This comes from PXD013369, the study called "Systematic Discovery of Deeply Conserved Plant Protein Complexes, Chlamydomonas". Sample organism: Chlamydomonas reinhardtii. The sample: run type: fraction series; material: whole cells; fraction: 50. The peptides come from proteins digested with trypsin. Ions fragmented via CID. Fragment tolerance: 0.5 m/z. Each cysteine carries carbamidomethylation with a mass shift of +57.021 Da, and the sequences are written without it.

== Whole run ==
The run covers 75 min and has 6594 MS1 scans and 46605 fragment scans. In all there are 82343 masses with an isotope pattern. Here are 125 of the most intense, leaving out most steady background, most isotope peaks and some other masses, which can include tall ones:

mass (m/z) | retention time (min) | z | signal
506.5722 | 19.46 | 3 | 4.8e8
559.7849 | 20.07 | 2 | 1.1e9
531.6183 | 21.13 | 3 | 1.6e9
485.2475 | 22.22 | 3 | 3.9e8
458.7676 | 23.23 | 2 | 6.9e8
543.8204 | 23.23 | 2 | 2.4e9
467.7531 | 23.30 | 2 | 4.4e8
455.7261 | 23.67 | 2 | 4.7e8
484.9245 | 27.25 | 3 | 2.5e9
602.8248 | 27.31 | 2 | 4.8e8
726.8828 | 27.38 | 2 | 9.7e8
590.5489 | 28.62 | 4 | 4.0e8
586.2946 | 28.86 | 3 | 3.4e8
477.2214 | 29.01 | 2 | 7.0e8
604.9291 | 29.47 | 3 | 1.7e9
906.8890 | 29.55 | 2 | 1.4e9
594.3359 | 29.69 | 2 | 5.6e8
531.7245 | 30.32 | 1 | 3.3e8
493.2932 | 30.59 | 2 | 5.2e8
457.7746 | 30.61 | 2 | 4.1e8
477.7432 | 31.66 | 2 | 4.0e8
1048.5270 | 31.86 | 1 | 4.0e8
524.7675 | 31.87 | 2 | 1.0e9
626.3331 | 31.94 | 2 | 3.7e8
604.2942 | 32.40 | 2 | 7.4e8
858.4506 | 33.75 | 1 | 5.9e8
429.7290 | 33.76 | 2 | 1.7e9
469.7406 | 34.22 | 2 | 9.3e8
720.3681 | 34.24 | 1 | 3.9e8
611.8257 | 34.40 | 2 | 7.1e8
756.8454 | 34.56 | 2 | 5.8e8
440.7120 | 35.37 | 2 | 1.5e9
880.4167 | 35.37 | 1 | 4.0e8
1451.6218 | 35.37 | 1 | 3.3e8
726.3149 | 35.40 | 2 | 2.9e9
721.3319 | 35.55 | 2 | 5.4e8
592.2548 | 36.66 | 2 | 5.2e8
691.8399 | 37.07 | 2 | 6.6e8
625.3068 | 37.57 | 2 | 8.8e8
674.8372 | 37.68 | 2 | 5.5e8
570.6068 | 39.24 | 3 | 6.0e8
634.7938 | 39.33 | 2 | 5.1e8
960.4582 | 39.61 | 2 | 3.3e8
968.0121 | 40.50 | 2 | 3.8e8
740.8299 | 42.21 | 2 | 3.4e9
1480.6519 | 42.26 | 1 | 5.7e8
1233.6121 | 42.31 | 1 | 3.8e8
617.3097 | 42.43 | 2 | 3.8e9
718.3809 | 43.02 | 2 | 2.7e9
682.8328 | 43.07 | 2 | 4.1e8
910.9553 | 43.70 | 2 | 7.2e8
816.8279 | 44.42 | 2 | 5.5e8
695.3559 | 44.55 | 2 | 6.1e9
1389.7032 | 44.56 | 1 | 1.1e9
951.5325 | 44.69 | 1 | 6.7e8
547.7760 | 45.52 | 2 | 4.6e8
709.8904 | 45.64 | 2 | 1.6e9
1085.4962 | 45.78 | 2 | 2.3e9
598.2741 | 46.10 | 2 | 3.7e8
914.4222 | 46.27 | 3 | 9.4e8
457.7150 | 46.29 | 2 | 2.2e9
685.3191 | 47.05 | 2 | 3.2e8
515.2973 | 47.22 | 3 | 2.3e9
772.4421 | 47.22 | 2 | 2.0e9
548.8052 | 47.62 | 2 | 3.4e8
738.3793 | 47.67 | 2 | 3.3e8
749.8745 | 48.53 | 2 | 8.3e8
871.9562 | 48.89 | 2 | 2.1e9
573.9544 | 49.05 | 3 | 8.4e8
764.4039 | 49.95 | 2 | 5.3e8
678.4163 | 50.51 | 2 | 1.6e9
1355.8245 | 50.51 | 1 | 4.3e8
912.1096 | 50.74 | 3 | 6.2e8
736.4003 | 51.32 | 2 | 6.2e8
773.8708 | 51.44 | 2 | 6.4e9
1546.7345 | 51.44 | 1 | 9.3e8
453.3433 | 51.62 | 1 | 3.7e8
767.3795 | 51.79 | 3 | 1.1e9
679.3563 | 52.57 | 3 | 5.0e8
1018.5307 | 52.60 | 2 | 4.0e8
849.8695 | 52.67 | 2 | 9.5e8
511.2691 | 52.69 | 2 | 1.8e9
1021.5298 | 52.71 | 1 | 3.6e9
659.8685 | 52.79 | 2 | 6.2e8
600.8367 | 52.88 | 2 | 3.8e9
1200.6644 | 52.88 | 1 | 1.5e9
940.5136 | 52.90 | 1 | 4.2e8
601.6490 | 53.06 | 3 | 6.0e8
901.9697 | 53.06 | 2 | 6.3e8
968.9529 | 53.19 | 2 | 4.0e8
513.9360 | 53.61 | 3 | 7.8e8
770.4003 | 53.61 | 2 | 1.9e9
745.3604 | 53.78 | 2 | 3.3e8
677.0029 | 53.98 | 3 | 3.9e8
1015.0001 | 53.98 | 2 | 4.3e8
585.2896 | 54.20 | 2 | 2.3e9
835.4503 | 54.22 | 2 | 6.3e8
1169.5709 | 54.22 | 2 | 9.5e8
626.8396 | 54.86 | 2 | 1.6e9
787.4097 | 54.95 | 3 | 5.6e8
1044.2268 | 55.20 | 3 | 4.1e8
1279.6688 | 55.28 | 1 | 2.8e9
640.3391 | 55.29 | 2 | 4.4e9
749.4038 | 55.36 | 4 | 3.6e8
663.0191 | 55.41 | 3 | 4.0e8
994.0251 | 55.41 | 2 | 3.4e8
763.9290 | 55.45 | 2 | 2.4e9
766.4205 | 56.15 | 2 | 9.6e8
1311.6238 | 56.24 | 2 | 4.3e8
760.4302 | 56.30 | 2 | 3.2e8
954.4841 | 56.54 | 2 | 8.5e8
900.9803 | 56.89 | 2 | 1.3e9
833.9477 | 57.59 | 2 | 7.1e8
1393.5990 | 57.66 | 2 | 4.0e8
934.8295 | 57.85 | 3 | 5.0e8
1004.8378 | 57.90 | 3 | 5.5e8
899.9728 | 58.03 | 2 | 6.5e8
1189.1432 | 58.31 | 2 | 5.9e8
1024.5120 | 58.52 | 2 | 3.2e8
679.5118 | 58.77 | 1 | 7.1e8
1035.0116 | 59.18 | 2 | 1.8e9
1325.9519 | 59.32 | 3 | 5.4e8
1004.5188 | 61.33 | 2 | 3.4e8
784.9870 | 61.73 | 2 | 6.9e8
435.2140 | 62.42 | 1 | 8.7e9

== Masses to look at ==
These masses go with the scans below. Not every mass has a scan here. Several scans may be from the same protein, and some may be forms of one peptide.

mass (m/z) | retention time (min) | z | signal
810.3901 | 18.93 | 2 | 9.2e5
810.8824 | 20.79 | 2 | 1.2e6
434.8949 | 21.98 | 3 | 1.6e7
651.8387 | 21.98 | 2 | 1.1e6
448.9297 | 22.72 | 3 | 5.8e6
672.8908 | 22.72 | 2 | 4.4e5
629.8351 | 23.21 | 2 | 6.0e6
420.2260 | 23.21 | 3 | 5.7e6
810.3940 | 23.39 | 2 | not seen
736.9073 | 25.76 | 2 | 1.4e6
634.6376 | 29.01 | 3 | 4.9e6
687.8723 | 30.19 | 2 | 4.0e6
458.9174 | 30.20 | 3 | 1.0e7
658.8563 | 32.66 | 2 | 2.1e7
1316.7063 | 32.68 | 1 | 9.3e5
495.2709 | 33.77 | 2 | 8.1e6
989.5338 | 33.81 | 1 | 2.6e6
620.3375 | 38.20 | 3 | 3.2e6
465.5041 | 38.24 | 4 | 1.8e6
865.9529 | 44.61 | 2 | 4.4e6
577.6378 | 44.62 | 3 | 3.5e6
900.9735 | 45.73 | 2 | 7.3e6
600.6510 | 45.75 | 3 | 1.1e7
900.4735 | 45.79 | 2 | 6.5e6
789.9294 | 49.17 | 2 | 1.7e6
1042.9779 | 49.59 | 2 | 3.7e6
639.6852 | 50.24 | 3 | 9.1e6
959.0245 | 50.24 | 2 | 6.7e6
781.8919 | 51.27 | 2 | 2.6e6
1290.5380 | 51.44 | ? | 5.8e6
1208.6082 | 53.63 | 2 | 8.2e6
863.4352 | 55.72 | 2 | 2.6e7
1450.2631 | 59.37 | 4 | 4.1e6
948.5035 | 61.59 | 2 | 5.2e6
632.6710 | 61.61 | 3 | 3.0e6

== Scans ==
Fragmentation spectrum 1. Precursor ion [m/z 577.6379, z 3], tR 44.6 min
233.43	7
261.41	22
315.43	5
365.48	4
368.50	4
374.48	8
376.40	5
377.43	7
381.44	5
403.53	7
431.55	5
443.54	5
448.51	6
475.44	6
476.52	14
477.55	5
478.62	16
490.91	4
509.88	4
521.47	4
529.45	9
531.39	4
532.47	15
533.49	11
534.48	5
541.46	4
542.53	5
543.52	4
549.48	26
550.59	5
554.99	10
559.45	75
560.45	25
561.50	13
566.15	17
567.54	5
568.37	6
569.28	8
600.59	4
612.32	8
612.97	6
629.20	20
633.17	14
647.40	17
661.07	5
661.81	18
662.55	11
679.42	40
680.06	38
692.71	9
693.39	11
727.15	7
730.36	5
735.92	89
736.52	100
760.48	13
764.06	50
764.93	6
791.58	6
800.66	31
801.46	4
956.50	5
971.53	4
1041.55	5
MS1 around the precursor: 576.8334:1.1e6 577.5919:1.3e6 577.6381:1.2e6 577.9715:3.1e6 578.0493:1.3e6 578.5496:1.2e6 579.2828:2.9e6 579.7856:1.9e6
Fragment assignments: b2 at 261.41; b3 at 374.48; y3 at 403.53; b4 at 475.44; y9^2 at 521.47; y4 at 532.47; b11^2 at 600.59; y11^2 at 629.20; y5 at 647.40; a6 at 662.55; y12^2 at 679.42; y13^2 at 735.92; y6 at 760.48; y14^2 at 800.66; b9 at 971.53; y9 at 1041.55
Leading candidate: MEITSKPLALDEIDR [high, 99%]

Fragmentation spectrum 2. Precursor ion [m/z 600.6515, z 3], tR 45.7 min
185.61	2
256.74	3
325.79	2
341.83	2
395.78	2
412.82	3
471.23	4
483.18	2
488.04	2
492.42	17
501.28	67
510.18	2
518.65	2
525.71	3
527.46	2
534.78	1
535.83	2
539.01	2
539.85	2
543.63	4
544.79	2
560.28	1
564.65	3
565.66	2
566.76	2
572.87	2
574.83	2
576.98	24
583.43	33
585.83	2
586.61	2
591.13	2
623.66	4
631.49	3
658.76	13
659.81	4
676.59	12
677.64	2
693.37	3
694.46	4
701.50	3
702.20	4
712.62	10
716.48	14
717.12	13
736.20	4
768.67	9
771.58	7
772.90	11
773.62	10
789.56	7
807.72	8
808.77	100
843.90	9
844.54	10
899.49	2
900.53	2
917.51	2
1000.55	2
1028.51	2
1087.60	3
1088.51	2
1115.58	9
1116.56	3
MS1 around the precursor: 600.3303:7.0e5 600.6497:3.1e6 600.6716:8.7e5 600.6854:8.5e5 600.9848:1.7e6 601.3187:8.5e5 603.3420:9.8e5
Fragment assignments: y10^2 at 623.66; y11^2 at 658.76; y12^2 at 716.48; y13^2 at 772.90; y6 at 773.62; y14^2 at 808.77; y15^2 at 843.90
Leading candidate: LAALDAELDDLKEQQK [fairly high, 90%]

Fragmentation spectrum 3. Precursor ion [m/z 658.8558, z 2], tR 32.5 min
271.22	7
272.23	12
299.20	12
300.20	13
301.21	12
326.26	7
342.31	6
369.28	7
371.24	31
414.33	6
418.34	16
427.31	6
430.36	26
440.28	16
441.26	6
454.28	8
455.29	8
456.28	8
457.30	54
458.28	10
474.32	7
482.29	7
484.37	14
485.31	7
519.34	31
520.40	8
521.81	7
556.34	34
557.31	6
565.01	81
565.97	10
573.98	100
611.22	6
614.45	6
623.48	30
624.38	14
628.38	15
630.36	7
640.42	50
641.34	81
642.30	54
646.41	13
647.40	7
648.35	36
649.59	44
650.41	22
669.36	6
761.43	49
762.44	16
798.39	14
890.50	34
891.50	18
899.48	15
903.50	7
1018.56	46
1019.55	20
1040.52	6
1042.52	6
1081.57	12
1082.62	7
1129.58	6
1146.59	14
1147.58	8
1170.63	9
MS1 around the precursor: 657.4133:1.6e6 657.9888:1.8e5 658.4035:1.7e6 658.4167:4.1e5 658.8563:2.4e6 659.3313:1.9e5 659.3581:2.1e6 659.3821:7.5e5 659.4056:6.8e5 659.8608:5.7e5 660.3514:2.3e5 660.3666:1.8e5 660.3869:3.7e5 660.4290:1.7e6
Fragment assignments: a3 at 271.22; b3 at 299.20; y4 at 418.34; b4 at 427.31; y5 at 519.34; y5 M+1 at 520.40; b5 at 556.34; b5 M+1 at 557.31; y10^2 at 573.98; y11-18^2 at 614.45; y11^2 at 623.48; y6-18 at 630.36; y6 at 648.35; p-18^2 at 649.59; b6 at 669.36; y7 at 761.43; y7 M+1 at 762.44; b7 at 798.39; y8 at 890.50; y8 M+1 at 891.50; b8 at 899.48; y9 at 1018.56; y9 M+1 at 1019.55; b10-18 at 1081.57; y10-17 at 1129.58; y10 at 1146.59; y10 M+1 at 1147.58; b11 at 1170.63
Leading candidate: AVQQELETSIAK [high, 99%]

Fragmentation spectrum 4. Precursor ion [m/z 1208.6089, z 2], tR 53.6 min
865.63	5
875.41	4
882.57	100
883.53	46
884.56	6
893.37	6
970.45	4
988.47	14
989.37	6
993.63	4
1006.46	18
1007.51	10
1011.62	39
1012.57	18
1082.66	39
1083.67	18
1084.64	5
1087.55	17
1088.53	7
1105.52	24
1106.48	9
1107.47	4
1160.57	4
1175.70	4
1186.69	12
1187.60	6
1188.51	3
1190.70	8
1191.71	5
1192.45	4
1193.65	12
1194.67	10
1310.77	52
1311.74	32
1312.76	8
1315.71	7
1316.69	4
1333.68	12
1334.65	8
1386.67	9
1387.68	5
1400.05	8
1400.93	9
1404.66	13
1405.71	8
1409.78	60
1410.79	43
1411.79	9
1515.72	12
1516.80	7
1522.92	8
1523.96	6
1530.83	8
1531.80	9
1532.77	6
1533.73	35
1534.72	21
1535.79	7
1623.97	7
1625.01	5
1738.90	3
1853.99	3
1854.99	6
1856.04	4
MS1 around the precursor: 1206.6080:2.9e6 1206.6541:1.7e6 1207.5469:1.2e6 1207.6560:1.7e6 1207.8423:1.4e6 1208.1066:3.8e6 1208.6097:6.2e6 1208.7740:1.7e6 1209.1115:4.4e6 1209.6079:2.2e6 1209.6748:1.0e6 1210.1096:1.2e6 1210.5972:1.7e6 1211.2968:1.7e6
Fragment assignments: y9-17 at 865.63; b8-18 at 875.41; y9 at 882.57; y9 M+1 at 883.53; b8 at 893.37; b9-18 at 988.47; b9-18 M+1 at 989.37; y10-18 at 993.63; b9 at 1006.46; b9 M+1 at 1007.51; y10 at 1011.62; y10 M+1 at 1012.57; y11 at 1082.66; y11 M+1 at 1083.67; b10-18 at 1087.55; b10 at 1105.52; b10 M+1 at 1106.48; b11-18 at 1186.69; y12-18 at 1193.65; y13 at 1310.77; y13 M+1 at 1311.74; b12-18 at 1315.71; b12-18 M+1 at 1316.69; b12 at 1333.68; b12 M+1 at 1334.65; b13-18 at 1386.67; b13 at 1404.66; b13 M+1 at 1405.71; y14 at 1409.78; y14 M+1 at 1410.79; b14-18 at 1515.72; b14-18 M+1 at 1516.80; y15 at 1522.92; y15 M+1 at 1523.96; b14 at 1533.73; b14 M+1 at 1534.72; y16 at 1623.97; y16 M+1 at 1625.01; y17 at 1738.90; y18 at 1853.99
Leading candidate: GEFVEDDTIVVEAEPNGGGLVLR at M+1 [fairly high, 90%]

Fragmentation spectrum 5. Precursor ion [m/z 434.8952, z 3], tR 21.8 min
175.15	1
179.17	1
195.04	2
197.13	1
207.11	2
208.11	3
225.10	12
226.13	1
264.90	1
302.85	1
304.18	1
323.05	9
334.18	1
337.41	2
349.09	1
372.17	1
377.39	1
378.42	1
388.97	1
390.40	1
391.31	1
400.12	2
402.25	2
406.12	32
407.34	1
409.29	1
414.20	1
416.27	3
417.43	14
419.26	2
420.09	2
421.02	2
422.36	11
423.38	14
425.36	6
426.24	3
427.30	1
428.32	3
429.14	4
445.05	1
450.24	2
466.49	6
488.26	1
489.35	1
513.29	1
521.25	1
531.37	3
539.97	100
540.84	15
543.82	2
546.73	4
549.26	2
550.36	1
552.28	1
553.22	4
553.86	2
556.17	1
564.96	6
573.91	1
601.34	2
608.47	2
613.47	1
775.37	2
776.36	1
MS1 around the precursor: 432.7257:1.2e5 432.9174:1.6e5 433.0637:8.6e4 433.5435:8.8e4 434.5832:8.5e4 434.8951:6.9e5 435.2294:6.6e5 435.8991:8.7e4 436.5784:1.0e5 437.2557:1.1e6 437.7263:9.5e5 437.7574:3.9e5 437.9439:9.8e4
Fragment assignments: b2 at 225.10; y9^3 at 406.12; p-18^3 at 429.14; y7^2 at 466.49; y8^2 at 539.97; y4 at 549.26; y4 M+1 at 550.36; b9^2 at 564.96; y6 at 775.37; y6 M+1 at 776.36
Leading candidate: SHFRPEFINR [high, 99%]

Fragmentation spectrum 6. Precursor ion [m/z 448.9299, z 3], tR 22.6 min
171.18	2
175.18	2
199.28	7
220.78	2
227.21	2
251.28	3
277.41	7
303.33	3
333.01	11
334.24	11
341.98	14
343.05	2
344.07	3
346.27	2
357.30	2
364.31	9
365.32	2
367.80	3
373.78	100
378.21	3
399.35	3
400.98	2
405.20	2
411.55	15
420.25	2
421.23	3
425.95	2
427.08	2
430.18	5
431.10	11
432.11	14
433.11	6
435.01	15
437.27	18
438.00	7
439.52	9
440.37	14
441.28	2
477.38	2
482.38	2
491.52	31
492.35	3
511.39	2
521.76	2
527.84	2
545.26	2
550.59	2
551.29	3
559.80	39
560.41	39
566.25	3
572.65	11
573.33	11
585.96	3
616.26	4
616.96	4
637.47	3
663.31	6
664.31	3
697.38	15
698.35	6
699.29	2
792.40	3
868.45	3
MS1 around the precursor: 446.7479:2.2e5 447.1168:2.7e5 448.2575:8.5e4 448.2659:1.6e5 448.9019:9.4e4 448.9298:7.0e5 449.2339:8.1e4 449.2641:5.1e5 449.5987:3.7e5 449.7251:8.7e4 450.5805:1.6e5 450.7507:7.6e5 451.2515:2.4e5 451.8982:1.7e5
Fragment assignments: y1 at 175.18; a2 at 199.28; b2 at 227.21; y2 at 303.33; y5^2 at 341.98; b3-18 at 346.27; b3 at 364.31; b3 M+1 at 365.32; y9^3 at 373.78; y6^2 at 399.35; y10^3 at 411.55; y7^2 at 435.01; y3 at 440.37; y3 M+1 at 441.28; b4 at 477.38; y8^2 at 491.52; y9^2 at 559.80; b10^2 at 585.96; b6 at 663.31; b6 M+1 at 664.31; b7 at 792.40; y7 at 868.45
Leading candidate: LLHLADELHKR [high, 99%]

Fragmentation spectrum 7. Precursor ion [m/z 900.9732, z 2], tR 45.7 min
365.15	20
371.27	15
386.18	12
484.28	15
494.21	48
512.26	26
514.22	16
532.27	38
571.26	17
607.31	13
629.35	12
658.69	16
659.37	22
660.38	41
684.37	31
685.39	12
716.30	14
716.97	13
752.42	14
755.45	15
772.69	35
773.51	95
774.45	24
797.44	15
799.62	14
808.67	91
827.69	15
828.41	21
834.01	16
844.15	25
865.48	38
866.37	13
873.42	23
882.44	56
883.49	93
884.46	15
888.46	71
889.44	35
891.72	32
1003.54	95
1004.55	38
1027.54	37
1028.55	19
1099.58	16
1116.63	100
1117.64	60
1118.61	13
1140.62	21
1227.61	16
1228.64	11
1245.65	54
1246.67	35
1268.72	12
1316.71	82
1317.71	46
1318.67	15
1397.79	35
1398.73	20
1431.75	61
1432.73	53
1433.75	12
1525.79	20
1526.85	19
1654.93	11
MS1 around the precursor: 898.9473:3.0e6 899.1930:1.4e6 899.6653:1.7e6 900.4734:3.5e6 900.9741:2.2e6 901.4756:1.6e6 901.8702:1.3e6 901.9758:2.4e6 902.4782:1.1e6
Fragment assignments: y3-17 at 386.18; b5 at 484.28; y4-18 at 514.22; y4 at 532.27; y5 at 660.38; b7 at 684.37; b7 M+1 at 685.39; y12^2 at 716.30; y6-18 at 755.45; y6 at 773.51; y6 M+1 at 774.45; b8 at 797.44; y14-18^2 at 799.62; y14^2 at 808.67; b15^2 at 827.69; y15^2 at 844.15; y7 at 888.46; y7 M+1 at 889.44; p-18^2 at 891.72; y8 at 1003.54; y8 M+1 at 1004.55; b10 at 1027.54; b10 M+1 at 1028.55; y9-17 at 1099.58; y9 at 1116.63; y9 M+1 at 1117.64; b11 at 1140.62; y10-18 at 1227.61; y10 at 1245.65; y10 M+1 at 1246.67; b12 at 1268.72; y11 at 1316.71; y11 M+1 at 1317.71; b13 at 1397.79; b13 M+1 at 1398.73; y12 at 1431.75; y12 M+1 at 1432.73; b14 at 1525.79
Leading candidate: LAALDAELDDLKEQQK at M+1 [high, 99%]

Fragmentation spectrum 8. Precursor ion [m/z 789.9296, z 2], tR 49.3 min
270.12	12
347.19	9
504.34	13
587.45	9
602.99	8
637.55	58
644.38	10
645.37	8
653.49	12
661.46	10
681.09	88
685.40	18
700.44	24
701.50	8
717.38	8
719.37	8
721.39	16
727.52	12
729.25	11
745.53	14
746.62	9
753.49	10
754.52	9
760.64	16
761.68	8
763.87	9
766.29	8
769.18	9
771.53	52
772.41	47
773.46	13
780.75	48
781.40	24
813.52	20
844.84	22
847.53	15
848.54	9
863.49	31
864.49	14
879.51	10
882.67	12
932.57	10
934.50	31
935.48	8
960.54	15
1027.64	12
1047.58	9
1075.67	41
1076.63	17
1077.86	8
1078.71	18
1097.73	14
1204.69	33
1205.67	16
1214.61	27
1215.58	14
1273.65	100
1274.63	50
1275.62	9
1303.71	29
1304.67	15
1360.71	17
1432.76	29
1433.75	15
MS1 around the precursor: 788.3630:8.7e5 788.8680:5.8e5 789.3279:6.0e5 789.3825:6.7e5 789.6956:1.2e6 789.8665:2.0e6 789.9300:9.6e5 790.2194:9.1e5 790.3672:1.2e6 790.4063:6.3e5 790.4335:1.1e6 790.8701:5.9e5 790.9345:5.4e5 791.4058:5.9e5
Fragment assignments: y4 at 504.34; b5 at 587.45; b10^2 at 602.99; b6 at 700.44; b6 M+1 at 701.50; y6 at 766.29; p-18^2 at 780.75; b7 at 813.52; y7 at 879.51; a8 at 932.57; b8 at 960.54; a9 at 1047.58; b9 at 1075.67; b9 M+1 at 1076.63; b10 at 1204.69; b10 M+1 at 1205.67; b11 at 1303.71; b11 M+1 at 1304.67; b12 at 1432.76; b12 M+1 at 1433.75
Leading candidate: RPYAVILFDEVEK [high, 99%]

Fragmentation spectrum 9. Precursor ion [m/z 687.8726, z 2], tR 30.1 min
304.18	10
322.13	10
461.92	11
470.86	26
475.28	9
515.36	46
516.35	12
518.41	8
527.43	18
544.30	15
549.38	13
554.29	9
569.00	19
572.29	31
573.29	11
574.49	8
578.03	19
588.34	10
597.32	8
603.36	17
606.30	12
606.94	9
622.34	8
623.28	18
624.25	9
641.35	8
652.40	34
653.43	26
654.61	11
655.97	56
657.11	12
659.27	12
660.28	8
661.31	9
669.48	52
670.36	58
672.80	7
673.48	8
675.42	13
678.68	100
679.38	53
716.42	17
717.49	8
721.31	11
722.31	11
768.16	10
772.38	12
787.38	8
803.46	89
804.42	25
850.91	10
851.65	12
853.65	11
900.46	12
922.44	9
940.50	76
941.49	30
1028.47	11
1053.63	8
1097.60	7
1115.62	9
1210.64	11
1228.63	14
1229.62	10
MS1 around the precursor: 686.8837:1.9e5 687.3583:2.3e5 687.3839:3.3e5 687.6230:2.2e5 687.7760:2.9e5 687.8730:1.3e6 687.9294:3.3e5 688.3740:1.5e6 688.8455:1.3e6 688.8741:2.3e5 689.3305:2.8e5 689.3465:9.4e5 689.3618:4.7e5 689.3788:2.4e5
Fragment assignments: b3-18 at 304.18; b3 at 322.13; y8^2 at 470.86; y4 at 475.28; y9-18^2 at 518.41; y9^2 at 527.43; a5 at 544.30; b5-18 at 554.29; b5 at 572.29; b5 M+1 at 573.29; y10^2 at 578.03; y5 at 603.36; b6-18 at 641.35; b6 at 659.27; p-18^2 at 678.68; y6 at 716.42; y6 M+1 at 717.49; b7 at 772.38; y7 at 803.46; y7 M+1 at 804.42; b8 at 900.46; y8 at 940.50; y8 M+1 at 941.49; b9 at 1028.47; y9 at 1053.63; b10-18 at 1097.60; b10 at 1115.62; b11-18 at 1210.64; b11 at 1228.63; b11 M+1 at 1229.62
Leading candidate: YGTLHSLQQSLK [high, 99%]

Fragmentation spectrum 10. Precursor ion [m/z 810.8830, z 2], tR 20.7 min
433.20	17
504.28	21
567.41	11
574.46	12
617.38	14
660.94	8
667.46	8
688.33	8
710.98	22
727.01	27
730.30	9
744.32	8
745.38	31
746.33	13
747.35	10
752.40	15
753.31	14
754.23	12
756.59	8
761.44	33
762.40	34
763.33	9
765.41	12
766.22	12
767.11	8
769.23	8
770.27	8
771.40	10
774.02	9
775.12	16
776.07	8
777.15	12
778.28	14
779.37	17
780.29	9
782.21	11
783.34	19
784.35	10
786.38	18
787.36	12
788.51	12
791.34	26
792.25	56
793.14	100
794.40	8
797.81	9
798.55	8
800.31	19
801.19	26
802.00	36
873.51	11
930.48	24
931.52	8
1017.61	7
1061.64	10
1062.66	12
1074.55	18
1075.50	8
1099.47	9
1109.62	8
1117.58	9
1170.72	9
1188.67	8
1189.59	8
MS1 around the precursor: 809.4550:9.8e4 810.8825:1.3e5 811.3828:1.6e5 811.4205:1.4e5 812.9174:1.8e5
Fragment assignments: y5 at 433.20; y6 at 504.28; y7 at 617.38; y17^2 at 667.46; y8 at 688.33; y18^2 at 710.98; b9-18 at 730.30; y9 at 745.38; y9 M+1 at 746.33; y10-18 at 798.55; p-18^2 at 802.00; y11 at 873.51; y12 at 930.48; y12 M+1 at 931.52; y13 at 1017.61; y14 at 1074.55; y14 M+1 at 1075.50; b14-18 at 1099.47; b14 at 1117.58; b15 at 1188.67
Leading candidate: LSSSGN[+0.9840]GSGGAGALAGSGGR [high, 98%]

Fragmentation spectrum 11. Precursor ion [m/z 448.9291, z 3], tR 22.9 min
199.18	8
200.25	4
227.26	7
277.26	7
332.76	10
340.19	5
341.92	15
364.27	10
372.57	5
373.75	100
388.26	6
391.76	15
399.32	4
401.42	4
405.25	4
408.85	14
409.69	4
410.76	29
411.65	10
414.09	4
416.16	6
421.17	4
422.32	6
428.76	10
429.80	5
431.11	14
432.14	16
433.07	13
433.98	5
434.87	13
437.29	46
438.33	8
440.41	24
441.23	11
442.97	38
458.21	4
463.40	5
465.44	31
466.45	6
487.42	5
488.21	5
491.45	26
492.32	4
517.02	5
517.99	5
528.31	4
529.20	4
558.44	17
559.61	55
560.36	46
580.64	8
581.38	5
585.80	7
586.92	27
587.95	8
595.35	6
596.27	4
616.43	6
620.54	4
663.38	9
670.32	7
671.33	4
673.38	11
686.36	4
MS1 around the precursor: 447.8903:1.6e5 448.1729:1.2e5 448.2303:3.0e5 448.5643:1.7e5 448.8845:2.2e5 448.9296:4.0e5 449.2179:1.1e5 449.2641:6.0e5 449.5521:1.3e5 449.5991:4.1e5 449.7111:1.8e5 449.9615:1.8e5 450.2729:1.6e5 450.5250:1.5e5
Same precursor as scan 6 and at about the same time. Recurring here: scan 6's b3, b6, y3, y5^2, y7^2, y8^2, y9^2 and y9^3.
Fragment assignments: a2 at 199.18; b2 at 227.26; y5^2 at 341.92; b3 at 364.27; y9^3 at 373.75; y7^2 at 434.87; y3 at 440.41; p-18^3 at 442.97; y8^2 at 491.45; y9^2 at 559.61; b6 at 663.38
Leading candidate: LLHLADELHKR [high, 99%]

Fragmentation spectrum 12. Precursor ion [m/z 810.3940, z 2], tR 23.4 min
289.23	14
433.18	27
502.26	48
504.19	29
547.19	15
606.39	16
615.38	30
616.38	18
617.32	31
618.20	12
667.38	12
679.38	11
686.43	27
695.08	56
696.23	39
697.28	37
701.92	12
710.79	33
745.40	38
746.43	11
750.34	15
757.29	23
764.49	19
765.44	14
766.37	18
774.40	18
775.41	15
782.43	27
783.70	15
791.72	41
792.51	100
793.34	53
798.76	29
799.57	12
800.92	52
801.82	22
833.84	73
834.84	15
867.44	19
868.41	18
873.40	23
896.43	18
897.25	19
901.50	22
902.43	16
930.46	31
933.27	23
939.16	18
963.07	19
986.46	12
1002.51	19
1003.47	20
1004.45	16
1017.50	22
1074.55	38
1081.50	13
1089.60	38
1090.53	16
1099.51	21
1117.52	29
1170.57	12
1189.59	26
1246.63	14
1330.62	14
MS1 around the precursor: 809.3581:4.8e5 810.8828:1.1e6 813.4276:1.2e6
Against scan 10, this peptide measures about 0.98 Da lighter. The peaks in common include scan 10's y6, y7, y9, y11, y12, y13, y14 and y18^2.
Fragment assignments: y3 at 289.23; y5 at 433.18; y6 at 504.19; y7 at 617.32; y7 M+1 at 618.20; y18^2 at 710.79; y9 at 745.40; y9 M+1 at 746.43; y11 at 873.40; y12 at 930.46; b13-17 at 986.46; b13 at 1003.47; b13 M+1 at 1004.45; y13 at 1017.50; y14 at 1074.55; b14-17 at 1099.51; b15-17 or y15-18 at 1170.57
Leading candidate: LSSSGNGSGGAGALAGSGGR [high, 98%]

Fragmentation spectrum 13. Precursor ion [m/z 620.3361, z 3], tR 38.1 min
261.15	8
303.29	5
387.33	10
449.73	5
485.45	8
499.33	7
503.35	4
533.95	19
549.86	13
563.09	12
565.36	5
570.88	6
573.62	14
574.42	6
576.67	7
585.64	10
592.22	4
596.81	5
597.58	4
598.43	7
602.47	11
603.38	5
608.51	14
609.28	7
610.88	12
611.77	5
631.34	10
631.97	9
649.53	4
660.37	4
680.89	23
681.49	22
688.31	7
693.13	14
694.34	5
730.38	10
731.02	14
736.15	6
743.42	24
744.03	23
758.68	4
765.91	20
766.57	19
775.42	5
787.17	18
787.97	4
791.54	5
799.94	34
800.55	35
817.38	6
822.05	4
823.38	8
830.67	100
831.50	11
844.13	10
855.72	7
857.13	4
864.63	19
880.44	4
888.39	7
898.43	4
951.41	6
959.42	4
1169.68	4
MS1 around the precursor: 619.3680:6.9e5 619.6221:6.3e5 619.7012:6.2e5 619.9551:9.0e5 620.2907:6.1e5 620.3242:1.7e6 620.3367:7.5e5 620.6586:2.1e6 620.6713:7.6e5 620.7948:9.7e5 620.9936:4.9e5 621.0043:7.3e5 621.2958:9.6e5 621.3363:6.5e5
Compared with scan 1, this peptide measures about 128.09 Da heavier. The peaks in common include that scan's b2. Shifted by that mass, divided by the ion's charge: scan 1's y4 to 660.37 (y5 here), y5 to 775.42 (y6 here), y6 to 888.39 (y7 here), y9 to 1169.68 (y10 here), y9^2 to 585.64 (y10^2 here).
Fragment assignments: b2 at 261.15; y2 at 303.29; b10-18^2 or y14^3 at 533.95; y10^2 at 585.64; y11^2 at 649.53; y5 at 660.37; y12^2 at 693.13; y13^2 at 743.42; y6 at 775.42; b7 at 787.17; y14^2 at 799.94; b15^2 at 857.13; y15^2 at 864.63; y7 at 888.39; y8 at 959.42; y10 at 1169.68
Leading candidate: MEITSKPLALDEIDRK [high, 99%]

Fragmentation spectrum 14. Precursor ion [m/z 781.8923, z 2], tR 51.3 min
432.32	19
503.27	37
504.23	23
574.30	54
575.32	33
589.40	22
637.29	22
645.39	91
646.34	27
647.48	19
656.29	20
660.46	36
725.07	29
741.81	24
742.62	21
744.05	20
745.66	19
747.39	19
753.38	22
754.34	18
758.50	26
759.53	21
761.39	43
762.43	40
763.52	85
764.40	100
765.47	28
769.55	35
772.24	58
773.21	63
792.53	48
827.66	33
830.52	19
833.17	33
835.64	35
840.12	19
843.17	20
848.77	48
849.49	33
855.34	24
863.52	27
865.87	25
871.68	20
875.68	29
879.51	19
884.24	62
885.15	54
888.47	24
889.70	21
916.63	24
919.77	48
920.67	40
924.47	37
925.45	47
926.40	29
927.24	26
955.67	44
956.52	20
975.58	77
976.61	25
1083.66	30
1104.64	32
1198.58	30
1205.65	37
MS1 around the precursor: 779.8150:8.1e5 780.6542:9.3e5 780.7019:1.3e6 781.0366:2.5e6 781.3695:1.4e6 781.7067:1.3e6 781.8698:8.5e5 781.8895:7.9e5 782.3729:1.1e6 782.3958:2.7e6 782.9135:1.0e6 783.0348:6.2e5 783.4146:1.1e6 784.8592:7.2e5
Fragment assignments: y5 at 589.40; y6 at 660.46; p-18^2 at 773.21; y8 at 888.47; y9 at 975.58; y9 M+1 at 976.61; y10 at 1104.64; b11-18 at 1198.58; y11 at 1205.65
Leading candidate: EEVTESDIAEIISK [high, 99%]

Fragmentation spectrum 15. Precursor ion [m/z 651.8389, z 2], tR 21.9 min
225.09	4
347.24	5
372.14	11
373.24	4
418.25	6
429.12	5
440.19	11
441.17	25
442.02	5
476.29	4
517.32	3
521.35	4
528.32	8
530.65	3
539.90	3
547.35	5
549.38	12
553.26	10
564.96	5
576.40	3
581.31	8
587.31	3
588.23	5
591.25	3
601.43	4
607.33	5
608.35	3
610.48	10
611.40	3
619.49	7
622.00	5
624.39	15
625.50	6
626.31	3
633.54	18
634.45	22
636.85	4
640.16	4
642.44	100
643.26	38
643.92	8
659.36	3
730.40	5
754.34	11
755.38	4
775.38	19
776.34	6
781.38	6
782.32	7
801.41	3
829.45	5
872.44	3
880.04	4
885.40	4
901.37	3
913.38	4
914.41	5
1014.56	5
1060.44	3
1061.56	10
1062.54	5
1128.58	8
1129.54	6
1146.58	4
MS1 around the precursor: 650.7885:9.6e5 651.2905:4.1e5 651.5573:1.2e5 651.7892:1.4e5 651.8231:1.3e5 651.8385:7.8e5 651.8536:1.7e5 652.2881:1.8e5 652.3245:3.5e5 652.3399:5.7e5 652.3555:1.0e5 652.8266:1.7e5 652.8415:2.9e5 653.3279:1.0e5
The same neutral mass as scan 5, at another charge and at about the same time. Shared peaks include that scan's b2, y4, y6 and y8^2.
Fragment assignments: b2 at 225.09; b3 at 372.14; b3 M+1 at 373.24; b4 at 528.32; y8^2 at 539.90; y4 at 549.38; b5-18 at 607.33; p-18^2 at 642.44; b6 at 754.34; b6 M+1 at 755.38; y6 at 775.38; y6 M+1 at 776.34; b7 at 901.37; y7-17 at 914.41; b8 at 1014.56; y8-17 at 1061.56; y8-17 M+1 at 1062.54; b9 at 1128.58; b9 M+1 at 1129.54
Leading candidate: SHFRPEFINR [high, 99%]

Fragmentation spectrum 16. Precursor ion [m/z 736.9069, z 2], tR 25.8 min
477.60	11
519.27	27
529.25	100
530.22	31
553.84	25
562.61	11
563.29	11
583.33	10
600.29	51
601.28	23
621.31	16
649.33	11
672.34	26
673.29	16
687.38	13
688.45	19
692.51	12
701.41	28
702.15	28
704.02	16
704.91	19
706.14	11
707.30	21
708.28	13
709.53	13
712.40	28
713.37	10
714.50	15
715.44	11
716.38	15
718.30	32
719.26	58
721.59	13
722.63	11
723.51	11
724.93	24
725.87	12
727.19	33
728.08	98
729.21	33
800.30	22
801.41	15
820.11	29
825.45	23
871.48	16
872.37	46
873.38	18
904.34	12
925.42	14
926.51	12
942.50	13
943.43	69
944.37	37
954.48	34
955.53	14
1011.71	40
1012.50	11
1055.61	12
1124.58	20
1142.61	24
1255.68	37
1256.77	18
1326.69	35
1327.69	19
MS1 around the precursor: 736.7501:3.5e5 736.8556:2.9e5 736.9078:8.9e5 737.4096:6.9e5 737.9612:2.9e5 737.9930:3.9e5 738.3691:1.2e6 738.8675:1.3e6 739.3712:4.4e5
Relative to scan 3, this peptide measures about 156.10 Da heavier. The peaks in common include scan 3's y5. Shifted by that mass: scan 3's b4 to 583.33 (b5 here), b5 to 712.40 (b6 here), b6 to 825.45 (b7 here), b7 to 954.48 (b8 here), b8 to 1055.61 (b9 here).
Fragment assignments: y5 at 519.27; b5 at 583.33; b6 at 712.40; b6 M+1 at 713.37; p-18^2 at 728.08; b7 at 825.45; b8 at 954.48; b8 M+1 at 955.53; b9 at 1055.61; b10-18 at 1124.58; b10 at 1142.61; b11 at 1255.68; b11 M+1 at 1256.77; b12 at 1326.69; b12 M+1 at 1327.69
Leading candidate: RAVQQELETSIAK [high, 99%]

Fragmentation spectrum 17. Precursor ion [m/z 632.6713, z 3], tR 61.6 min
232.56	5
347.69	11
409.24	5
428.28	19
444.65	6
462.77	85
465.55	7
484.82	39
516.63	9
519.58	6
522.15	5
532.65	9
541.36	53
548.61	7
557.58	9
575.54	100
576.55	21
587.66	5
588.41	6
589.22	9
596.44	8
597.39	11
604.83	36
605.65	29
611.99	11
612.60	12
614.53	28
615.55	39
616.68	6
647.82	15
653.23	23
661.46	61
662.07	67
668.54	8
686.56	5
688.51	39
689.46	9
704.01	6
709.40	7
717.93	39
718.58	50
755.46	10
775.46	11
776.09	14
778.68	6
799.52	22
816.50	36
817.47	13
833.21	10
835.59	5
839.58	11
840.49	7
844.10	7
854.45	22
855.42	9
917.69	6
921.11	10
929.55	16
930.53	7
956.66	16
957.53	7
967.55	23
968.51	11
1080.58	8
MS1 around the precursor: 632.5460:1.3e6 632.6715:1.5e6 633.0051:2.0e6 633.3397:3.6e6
Fragment assignments: y8^2 at 465.55; y9^2 at 522.15; b11^2 at 604.83; b12^2 at 661.46; y6 at 688.51; y6 M+1 at 689.46; b13^2 at 717.93; b7 at 755.46; b14^2 at 775.46; y7 at 816.50; y7 M+1 at 817.47; b15^2 at 833.21; y15-18^2 at 835.59; b8 at 854.45; b8 M+1 at 855.42; y8 at 929.55; y8 M+1 at 930.53; b9 at 967.55; b9 M+1 at 968.51; b10 at 1080.58
Leading candidate: AHADVFNVLLQILDDGR [high, 99%]

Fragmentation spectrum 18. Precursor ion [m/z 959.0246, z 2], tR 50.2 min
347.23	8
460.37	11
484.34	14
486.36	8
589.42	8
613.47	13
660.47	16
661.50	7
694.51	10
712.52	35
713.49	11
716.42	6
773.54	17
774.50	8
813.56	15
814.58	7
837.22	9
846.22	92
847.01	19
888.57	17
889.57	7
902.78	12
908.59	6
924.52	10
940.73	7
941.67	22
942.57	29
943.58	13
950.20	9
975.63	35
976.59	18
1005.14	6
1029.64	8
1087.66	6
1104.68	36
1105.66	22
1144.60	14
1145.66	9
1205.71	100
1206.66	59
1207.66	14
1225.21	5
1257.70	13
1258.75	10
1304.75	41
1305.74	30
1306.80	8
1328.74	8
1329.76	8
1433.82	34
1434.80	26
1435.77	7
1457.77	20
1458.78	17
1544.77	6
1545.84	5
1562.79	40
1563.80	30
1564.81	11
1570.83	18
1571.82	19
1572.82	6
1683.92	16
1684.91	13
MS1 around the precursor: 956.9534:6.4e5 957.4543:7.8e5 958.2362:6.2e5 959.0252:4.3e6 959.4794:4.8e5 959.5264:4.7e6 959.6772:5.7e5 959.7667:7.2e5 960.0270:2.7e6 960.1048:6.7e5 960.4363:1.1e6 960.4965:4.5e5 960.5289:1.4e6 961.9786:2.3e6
Relative to scan 14, the neutral mass is about 354.26 Da heavier. The peaks in common include that scan's y5, y6, y8, y9, y10 and y11.
Fragment assignments: y3 at 347.23; y4 at 460.37; b4 at 484.34; y5 at 589.42; b5 at 613.47; y6 at 660.47; y6 M+1 at 661.50; b6-18 at 694.51; b6 at 712.52; b6 M+1 at 713.49; y7 at 773.54; y7 M+1 at 774.50; b7 at 813.56; b7 M+1 at 814.58; y15-18^2 at 837.22; y15^2 at 846.22; y8 at 888.57; y8 M+1 at 889.57; y16^2 at 902.78; b8-18 at 924.52; b8 at 942.57; b8 M+1 at 943.58; p-18^2 at 950.20; y9 at 975.63; y9 M+1 at 976.59; b9 at 1029.64; y10-17 at 1087.66; y10 at 1104.68; y10 M+1 at 1105.66; b10 at 1144.60; b10 M+1 at 1145.66; y11 at 1205.71; y11 M+1 at 1206.66; b11 at 1257.70; b11 M+1 at 1258.75; y12 at 1304.75; y12 M+1 at 1305.74; b12 at 1328.74; b12 M+1 at 1329.76; y13 at 1433.82; y13 M+1 at 1434.80; b13 at 1457.77; b13 M+1 at 1458.78; y14-18 at 1544.77; y14 at 1562.79; y14 M+1 at 1563.80; b14 at 1570.83; b14 M+1 at 1571.82; b15 at 1683.92; b15 M+1 at 1684.91
Leading candidate: LLKEEVTESDIAEIISK [high, 99%]

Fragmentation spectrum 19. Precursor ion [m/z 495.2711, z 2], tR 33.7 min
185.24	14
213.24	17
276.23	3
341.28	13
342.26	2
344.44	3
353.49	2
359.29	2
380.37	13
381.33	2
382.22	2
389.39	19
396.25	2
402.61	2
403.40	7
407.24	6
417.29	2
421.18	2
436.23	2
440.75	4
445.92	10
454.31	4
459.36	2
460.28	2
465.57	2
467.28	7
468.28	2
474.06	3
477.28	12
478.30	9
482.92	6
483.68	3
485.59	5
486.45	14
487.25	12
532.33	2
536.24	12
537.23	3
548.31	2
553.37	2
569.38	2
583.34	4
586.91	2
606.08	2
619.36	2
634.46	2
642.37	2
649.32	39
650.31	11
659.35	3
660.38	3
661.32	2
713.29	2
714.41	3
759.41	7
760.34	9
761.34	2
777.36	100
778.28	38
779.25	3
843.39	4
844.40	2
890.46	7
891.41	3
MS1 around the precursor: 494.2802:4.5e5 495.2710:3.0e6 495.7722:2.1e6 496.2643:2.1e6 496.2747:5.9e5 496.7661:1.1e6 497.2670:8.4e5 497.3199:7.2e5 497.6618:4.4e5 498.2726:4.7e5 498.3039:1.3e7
Fragment assignments: a2 at 185.24; b2 at 213.24; y2 at 276.23; b3 at 341.28; y6-18^2 at 380.37; y6^2 at 389.39; y3 at 407.24; b4-18 at 436.23; y7^2 at 445.92; b4 at 454.31; p-18^2 at 486.45; y4 at 536.24; y4 M+1 at 537.23; b5 at 583.34; y5 at 649.32; y5 M+1 at 650.31; b6 at 714.41; y6-18 at 759.41; y6-17 at 760.34; y6-17 M+1 at 761.34; y6 at 777.36; y6 M+1 at 778.28; b7 at 843.39; b7 M+1 at 844.40; y7 at 890.46; y7 M+1 at 891.41
Leading candidate: VLQLEMEK [high, 99%]

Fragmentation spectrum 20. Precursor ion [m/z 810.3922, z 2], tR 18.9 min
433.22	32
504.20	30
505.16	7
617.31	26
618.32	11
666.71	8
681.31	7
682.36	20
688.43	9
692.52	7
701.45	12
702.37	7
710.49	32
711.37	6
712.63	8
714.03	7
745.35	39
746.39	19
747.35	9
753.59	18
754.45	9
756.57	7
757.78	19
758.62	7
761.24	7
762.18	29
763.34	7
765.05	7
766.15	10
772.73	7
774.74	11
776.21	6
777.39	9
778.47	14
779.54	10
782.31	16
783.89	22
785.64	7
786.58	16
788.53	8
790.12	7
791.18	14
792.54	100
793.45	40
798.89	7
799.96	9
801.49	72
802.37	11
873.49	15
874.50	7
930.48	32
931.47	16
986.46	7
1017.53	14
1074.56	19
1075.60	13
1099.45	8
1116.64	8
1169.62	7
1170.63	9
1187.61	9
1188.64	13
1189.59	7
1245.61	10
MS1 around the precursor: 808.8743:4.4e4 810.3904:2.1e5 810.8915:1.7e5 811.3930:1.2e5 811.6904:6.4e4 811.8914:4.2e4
Same precursor as scan 12, but 5 min earlier. Recurring here: that scan's y6, y7, y9, y11, y12, y13, y14 and y18^2.
Fragment assignments: y5 at 433.22; y6 at 504.20; y6 M+1 at 505.16; y7 at 617.31; y7 M+1 at 618.32; y8 at 688.43; y18^2 at 710.49; y9 at 745.35; y9 M+1 at 746.39; b9 at 747.35; p-18^2 at 801.49; y11 at 873.49; y11 M+1 at 874.50; y12 at 930.48; y12 M+1 at 931.47; b13-17 at 986.46; y13 at 1017.53; y14 at 1074.56; y14 M+1 at 1075.60; b14-17 at 1099.45; b14 at 1116.64; b15-18 at 1169.62; b15-17 or y15-18 at 1170.63; b15 at 1187.61; y15 at 1188.64; y15 M+1 at 1189.59; y16 at 1245.61
Leading candidate: LSSSGNGSGGAGALAGSGGR [high, 99%]

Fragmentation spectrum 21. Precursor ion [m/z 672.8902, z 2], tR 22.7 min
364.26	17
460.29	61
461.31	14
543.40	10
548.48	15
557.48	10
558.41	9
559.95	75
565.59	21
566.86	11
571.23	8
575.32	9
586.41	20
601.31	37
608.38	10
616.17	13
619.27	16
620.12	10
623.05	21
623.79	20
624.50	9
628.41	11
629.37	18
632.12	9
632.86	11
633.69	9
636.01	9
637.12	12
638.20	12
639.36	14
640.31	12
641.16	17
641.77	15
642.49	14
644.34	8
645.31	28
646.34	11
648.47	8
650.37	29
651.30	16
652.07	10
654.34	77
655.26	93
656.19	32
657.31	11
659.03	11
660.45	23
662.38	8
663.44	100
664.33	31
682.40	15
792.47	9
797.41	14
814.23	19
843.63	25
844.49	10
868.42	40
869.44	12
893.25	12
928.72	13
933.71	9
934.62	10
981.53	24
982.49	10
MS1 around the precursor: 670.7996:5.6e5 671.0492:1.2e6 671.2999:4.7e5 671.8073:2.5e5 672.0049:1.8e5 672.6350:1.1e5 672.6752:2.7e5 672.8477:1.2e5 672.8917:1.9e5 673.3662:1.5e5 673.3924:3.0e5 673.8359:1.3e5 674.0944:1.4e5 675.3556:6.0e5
Same neutral mass as scan 11, at another charge and at about the same time. The peaks in common include scan 11's b3, b6 and y9^2.
Fragment assignments: b3 at 364.26; b5 at 548.48; y9^2 at 559.95; b6-18 at 645.31; b6-18 M+1 at 646.34; b6 at 663.44; y5 at 682.40; b7 at 792.47; y6 at 797.41; y7 at 868.42; y7 M+1 at 869.44; y8 at 981.53; y8 M+1 at 982.49
Leading candidate: LLHLADELHKR [high, 99%]

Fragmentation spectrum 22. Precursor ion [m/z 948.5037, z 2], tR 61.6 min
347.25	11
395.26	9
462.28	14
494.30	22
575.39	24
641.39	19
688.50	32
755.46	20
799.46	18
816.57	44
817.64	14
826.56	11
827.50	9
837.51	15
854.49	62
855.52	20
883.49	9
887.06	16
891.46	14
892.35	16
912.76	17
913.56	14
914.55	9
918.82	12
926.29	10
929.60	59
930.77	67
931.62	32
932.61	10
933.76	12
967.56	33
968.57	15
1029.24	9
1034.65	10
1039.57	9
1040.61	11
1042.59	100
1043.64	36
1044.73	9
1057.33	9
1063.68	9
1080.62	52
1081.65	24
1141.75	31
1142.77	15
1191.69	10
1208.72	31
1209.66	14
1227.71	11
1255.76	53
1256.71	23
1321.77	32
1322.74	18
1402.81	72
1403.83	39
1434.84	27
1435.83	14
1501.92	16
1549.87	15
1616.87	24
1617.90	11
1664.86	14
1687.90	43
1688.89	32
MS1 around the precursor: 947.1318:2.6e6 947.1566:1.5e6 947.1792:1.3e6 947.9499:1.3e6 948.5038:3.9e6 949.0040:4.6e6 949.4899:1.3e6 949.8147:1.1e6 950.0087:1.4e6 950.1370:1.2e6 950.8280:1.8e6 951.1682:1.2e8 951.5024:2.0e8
Same neutral mass as scan 17, in a different charge state and at about the same time. The peaks in common include scan 17's b7, b8, b9, b10, y6, y7 and y8.
Fragment assignments: y3 at 347.25; b4 at 395.26; y4 at 462.28; b5 at 494.30; y5 at 575.39; b6 at 641.39; y6 at 688.50; b7 at 755.46; y7-17 at 799.46; y7 at 816.57; y7 M+1 at 817.64; b8-17 at 837.51; b8 at 854.49; b8 M+1 at 855.52; y8 at 929.60; b9 at 967.56; b9 M+1 at 968.57; y9 at 1042.59; y9 M+1 at 1043.64; b10-17 at 1063.68; b10 at 1080.62; b10 M+1 at 1081.65; y10 at 1141.75; y10 M+1 at 1142.77; b11-17 at 1191.69; b11 at 1208.72; b11 M+1 at 1209.66; y11 at 1255.76; y11 M+1 at 1256.71; b12 at 1321.77; b12 M+1 at 1322.74; y12 at 1402.81; y12 M+1 at 1403.83; b13 at 1434.84; b13 M+1 at 1435.83; y13 at 1501.92; b14 at 1549.87; y14 at 1616.87; y14 M+1 at 1617.90; b15 at 1664.86; y15 at 1687.90; y15 M+1 at 1688.89
Leading candidate: AHADVFNVLLQILDDGR [high, 99%]

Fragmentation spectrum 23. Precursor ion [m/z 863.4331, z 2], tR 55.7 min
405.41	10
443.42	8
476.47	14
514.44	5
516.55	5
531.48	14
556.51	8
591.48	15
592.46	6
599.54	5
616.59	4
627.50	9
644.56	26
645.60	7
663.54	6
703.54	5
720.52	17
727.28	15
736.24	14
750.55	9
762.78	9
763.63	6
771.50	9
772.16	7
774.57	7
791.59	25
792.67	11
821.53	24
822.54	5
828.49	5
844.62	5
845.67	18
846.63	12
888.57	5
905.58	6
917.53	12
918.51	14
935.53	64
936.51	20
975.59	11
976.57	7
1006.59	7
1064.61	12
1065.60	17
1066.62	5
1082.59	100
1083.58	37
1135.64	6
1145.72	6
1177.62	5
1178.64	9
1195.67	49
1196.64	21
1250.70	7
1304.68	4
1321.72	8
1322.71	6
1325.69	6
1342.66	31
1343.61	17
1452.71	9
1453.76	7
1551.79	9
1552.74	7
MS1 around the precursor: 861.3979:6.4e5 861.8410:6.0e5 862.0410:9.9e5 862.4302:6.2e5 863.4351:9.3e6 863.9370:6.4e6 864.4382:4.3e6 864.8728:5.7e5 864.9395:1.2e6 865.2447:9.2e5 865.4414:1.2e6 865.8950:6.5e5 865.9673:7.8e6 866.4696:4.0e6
Fragment assignments: y3 at 405.41; y4 at 476.47; b5-17 at 514.44; b5 at 531.48; y5 at 591.48; y5 M+1 at 592.46; a6 at 616.59; b6-17 at 627.50; b6 at 644.56; b6 M+1 at 645.60; y6-17 at 703.54; y6 at 720.52; y12^2 at 736.24; y13^2 at 771.50; b7-17 at 774.57; b7 at 791.59; b7 M+1 at 792.67; y7 at 821.53; y7 M+1 at 822.54; b8-17 at 888.57; b8 at 905.58; y8-18 at 917.53; y8-17 at 918.51; y8 at 935.53; y8 M+1 at 936.51; b9 at 1006.59; y9-18 at 1064.61; y9-17 at 1065.60; y9-17 M+1 at 1066.62; y9 at 1082.59; y9 M+1 at 1083.58; b10 at 1135.64; y10-18 at 1177.62; y10-17 at 1178.64; y10 at 1195.67; y10 M+1 at 1196.64; b11 at 1250.70; b12-17 at 1304.68; b12 at 1321.72; b12 M+1 at 1322.71; y11-17 at 1325.69; y11 at 1342.66; y11 M+1 at 1343.61; b13 at 1452.71; b14 at 1551.79; b14 M+1 at 1552.74
Leading candidate: ALAQFLFNTEDAMVR [high, 99%]

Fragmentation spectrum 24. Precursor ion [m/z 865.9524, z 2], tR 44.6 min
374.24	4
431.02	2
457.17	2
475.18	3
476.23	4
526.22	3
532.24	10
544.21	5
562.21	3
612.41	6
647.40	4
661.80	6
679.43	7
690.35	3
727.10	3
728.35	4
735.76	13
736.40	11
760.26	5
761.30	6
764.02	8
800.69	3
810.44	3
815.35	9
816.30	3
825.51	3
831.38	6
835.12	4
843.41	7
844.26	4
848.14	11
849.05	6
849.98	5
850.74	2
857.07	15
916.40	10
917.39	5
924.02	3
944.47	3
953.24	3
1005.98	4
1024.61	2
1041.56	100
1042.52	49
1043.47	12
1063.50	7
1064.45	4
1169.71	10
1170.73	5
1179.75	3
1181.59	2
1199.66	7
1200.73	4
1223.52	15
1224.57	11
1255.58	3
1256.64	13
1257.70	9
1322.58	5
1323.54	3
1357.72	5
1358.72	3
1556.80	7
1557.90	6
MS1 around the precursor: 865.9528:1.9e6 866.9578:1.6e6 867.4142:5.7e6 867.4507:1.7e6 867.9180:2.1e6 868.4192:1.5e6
Same neutral mass as scan 1, at another charge and at about the same time. Recurring here: scan 1's b3, b4, y4, y5, y6, y9, y12^2 and y13^2.
Fragment assignments: b3 at 374.24; b4-18 at 457.17; b4 at 475.18; y4 at 532.24; b5-18 at 544.21; b5 at 562.21; y5 at 647.40; y12^2 at 679.43; b6 at 690.35; y13^2 at 735.76; y6 at 760.26; y7 at 831.38; p-18^2 at 857.07; y8 at 944.47; y9-17 at 1024.61; y9 at 1041.56; y9 M+1 at 1042.52; y10 at 1169.71; y10 M+1 at 1170.73; b11-18 at 1181.59; b11 at 1199.66; b11 M+1 at 1200.73; y11 at 1256.64; y11 M+1 at 1257.70; y12 at 1357.72; y12 M+1 at 1358.72; b14 at 1556.80; b14 M+1 at 1557.90
Leading candidate: MEITSKPLALDEIDR [high, 99%]

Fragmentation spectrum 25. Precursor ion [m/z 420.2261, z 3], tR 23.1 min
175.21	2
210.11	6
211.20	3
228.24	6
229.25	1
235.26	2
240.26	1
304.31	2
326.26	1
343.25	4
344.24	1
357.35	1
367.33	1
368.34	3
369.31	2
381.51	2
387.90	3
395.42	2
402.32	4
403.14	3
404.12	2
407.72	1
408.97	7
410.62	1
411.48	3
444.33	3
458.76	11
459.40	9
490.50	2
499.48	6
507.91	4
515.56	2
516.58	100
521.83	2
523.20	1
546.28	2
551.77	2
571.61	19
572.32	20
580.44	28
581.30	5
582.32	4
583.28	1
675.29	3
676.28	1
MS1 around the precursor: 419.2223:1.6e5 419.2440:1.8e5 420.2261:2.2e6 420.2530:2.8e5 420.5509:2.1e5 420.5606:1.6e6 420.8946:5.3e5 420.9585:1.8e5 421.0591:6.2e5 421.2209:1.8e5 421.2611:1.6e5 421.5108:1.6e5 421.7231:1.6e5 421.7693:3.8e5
Fragment assignments: b2-18 at 210.11; b2 at 228.24; b3 at 343.25; y6^2 at 402.32; y7^2 at 458.76; y8^2 at 516.58; y9-18^2 at 571.61; y9^2 at 580.44; y5 at 675.29; y5 M+1 at 676.28
Leading candidate: VQDLKEEIER [high, 99%]

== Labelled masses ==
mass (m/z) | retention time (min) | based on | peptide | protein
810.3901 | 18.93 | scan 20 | LSSSGNGSGGAGALAGSGGR | Clp R domain-containing protein (A0A2K3E193)
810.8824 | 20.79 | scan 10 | LSSSGN[+0.9840]GSGGAGALAGSGGR | Clp R domain-containing protein (A0A2K3E193)
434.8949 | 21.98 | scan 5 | SHFRPEFINR | Clp R domain-containing protein (A0A2K3E193)
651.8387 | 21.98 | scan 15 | SHFRPEFINR | Clp R domain-containing protein (A0A2K3E193)
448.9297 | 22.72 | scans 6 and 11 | LLHLADELHKR | Clp R domain-containing protein (A0A2K3E193)
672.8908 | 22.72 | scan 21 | LLHLADELHKR | Clp R domain-containing protein (A0A2K3E193)
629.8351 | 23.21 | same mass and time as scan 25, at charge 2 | VQDLKEEIER | Clp R domain-containing protein (A0A2K3E193)
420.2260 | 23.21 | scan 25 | VQDLKEEIER | Clp R domain-containing protein (A0A2K3E193)
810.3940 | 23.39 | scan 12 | LSSSGNGSGGAGALAGSGGR | Clp R domain-containing protein (A0A2K3E193)
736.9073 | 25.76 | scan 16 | RAVQQELETSIAK | Clp R domain-containing protein (A0A2K3E193)
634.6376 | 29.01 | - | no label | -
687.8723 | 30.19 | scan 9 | YGTLHSLQQSLK | Clp R domain-containing protein (A0A2K3E193)
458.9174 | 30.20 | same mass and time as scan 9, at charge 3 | YGTLHSLQQSLK | Clp R domain-containing protein (A0A2K3E193)
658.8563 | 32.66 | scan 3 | AVQQELETSIAK | Clp R domain-containing protein (A0A2K3E193)
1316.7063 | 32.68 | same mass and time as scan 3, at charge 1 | AVQQELETSIAK | Clp R domain-containing protein (A0A2K3E193)
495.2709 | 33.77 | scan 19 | VLQLEMEK | Clp R domain-containing protein (A0A2K3E193)
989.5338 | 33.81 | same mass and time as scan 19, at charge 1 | VLQLEMEK | Clp R domain-containing protein (A0A2K3E193)
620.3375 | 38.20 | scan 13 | MEITSKPLALDEIDRK | Clp R domain-containing protein (A0A2K3E193)
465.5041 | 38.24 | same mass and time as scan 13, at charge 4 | MEITSKPLALDEIDRK | Clp R domain-containing protein (A0A2K3E193)
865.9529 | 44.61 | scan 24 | MEITSKPLALDEIDR | Clp R domain-containing protein (A0A2K3E193)
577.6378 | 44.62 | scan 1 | MEITSKPLALDEIDR | Clp R domain-containing protein (A0A2K3E193)
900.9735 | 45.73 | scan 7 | LAALDAELDDLKEQQK at M+1 | Clp R domain-containing protein (A0A2K3E193)
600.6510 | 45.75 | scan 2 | LAALDAELDDLKEQQK | Clp R domain-containing protein (A0A2K3E193)
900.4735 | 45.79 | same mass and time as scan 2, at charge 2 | LAALDAELDDLKEQQK | Clp R domain-containing protein (A0A2K3E193)
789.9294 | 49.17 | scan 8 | RPYAVILFDEVEK | Clp R domain-containing protein (A0A2K3E193)
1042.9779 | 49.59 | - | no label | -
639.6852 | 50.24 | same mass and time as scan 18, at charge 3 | LLKEEVTESDIAEIISK | Clp R domain-containing protein (A0A2K3E193)
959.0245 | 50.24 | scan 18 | LLKEEVTESDIAEIISK | Clp R domain-containing protein (A0A2K3E193)
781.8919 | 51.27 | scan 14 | EEVTESDIAEIISK | Clp R domain-containing protein (A0A2K3E193)
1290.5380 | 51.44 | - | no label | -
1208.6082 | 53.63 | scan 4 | GEFVEDDTIVVEAEPNGGGLVLR at M+1 | Clp R domain-containing protein (A0A2K3E193)
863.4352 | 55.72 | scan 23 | ALAQFLFNTEDAMVR | Clp R domain-containing protein (A0A2K3E193)
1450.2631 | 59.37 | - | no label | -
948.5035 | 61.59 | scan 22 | AHADVFNVLLQILDDGR | Clp R domain-containing protein (A0A2K3E193)
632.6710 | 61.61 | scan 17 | AHADVFNVLLQILDDGR | Clp R domain-containing protein (A0A2K3E193)

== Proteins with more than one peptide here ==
- Scans 1, 2, 3, 4, 5, 6, 7, 8, 9, 10, 11, 12, 13, 14, 15, 16, 17, 18, 19, 20, 21, 22, 23, 24 and 25: 17 peptides of Clp R domain-containing protein (CHLRE_02g090850v5, A0A2K3E193). These scans cover residues 500-523, 541-556, 572-581, 603-614, 631-647, 664-674, 722-736, 774-803, 860-869, 932-944, 949-971 and 976-995 of its 1012 residues.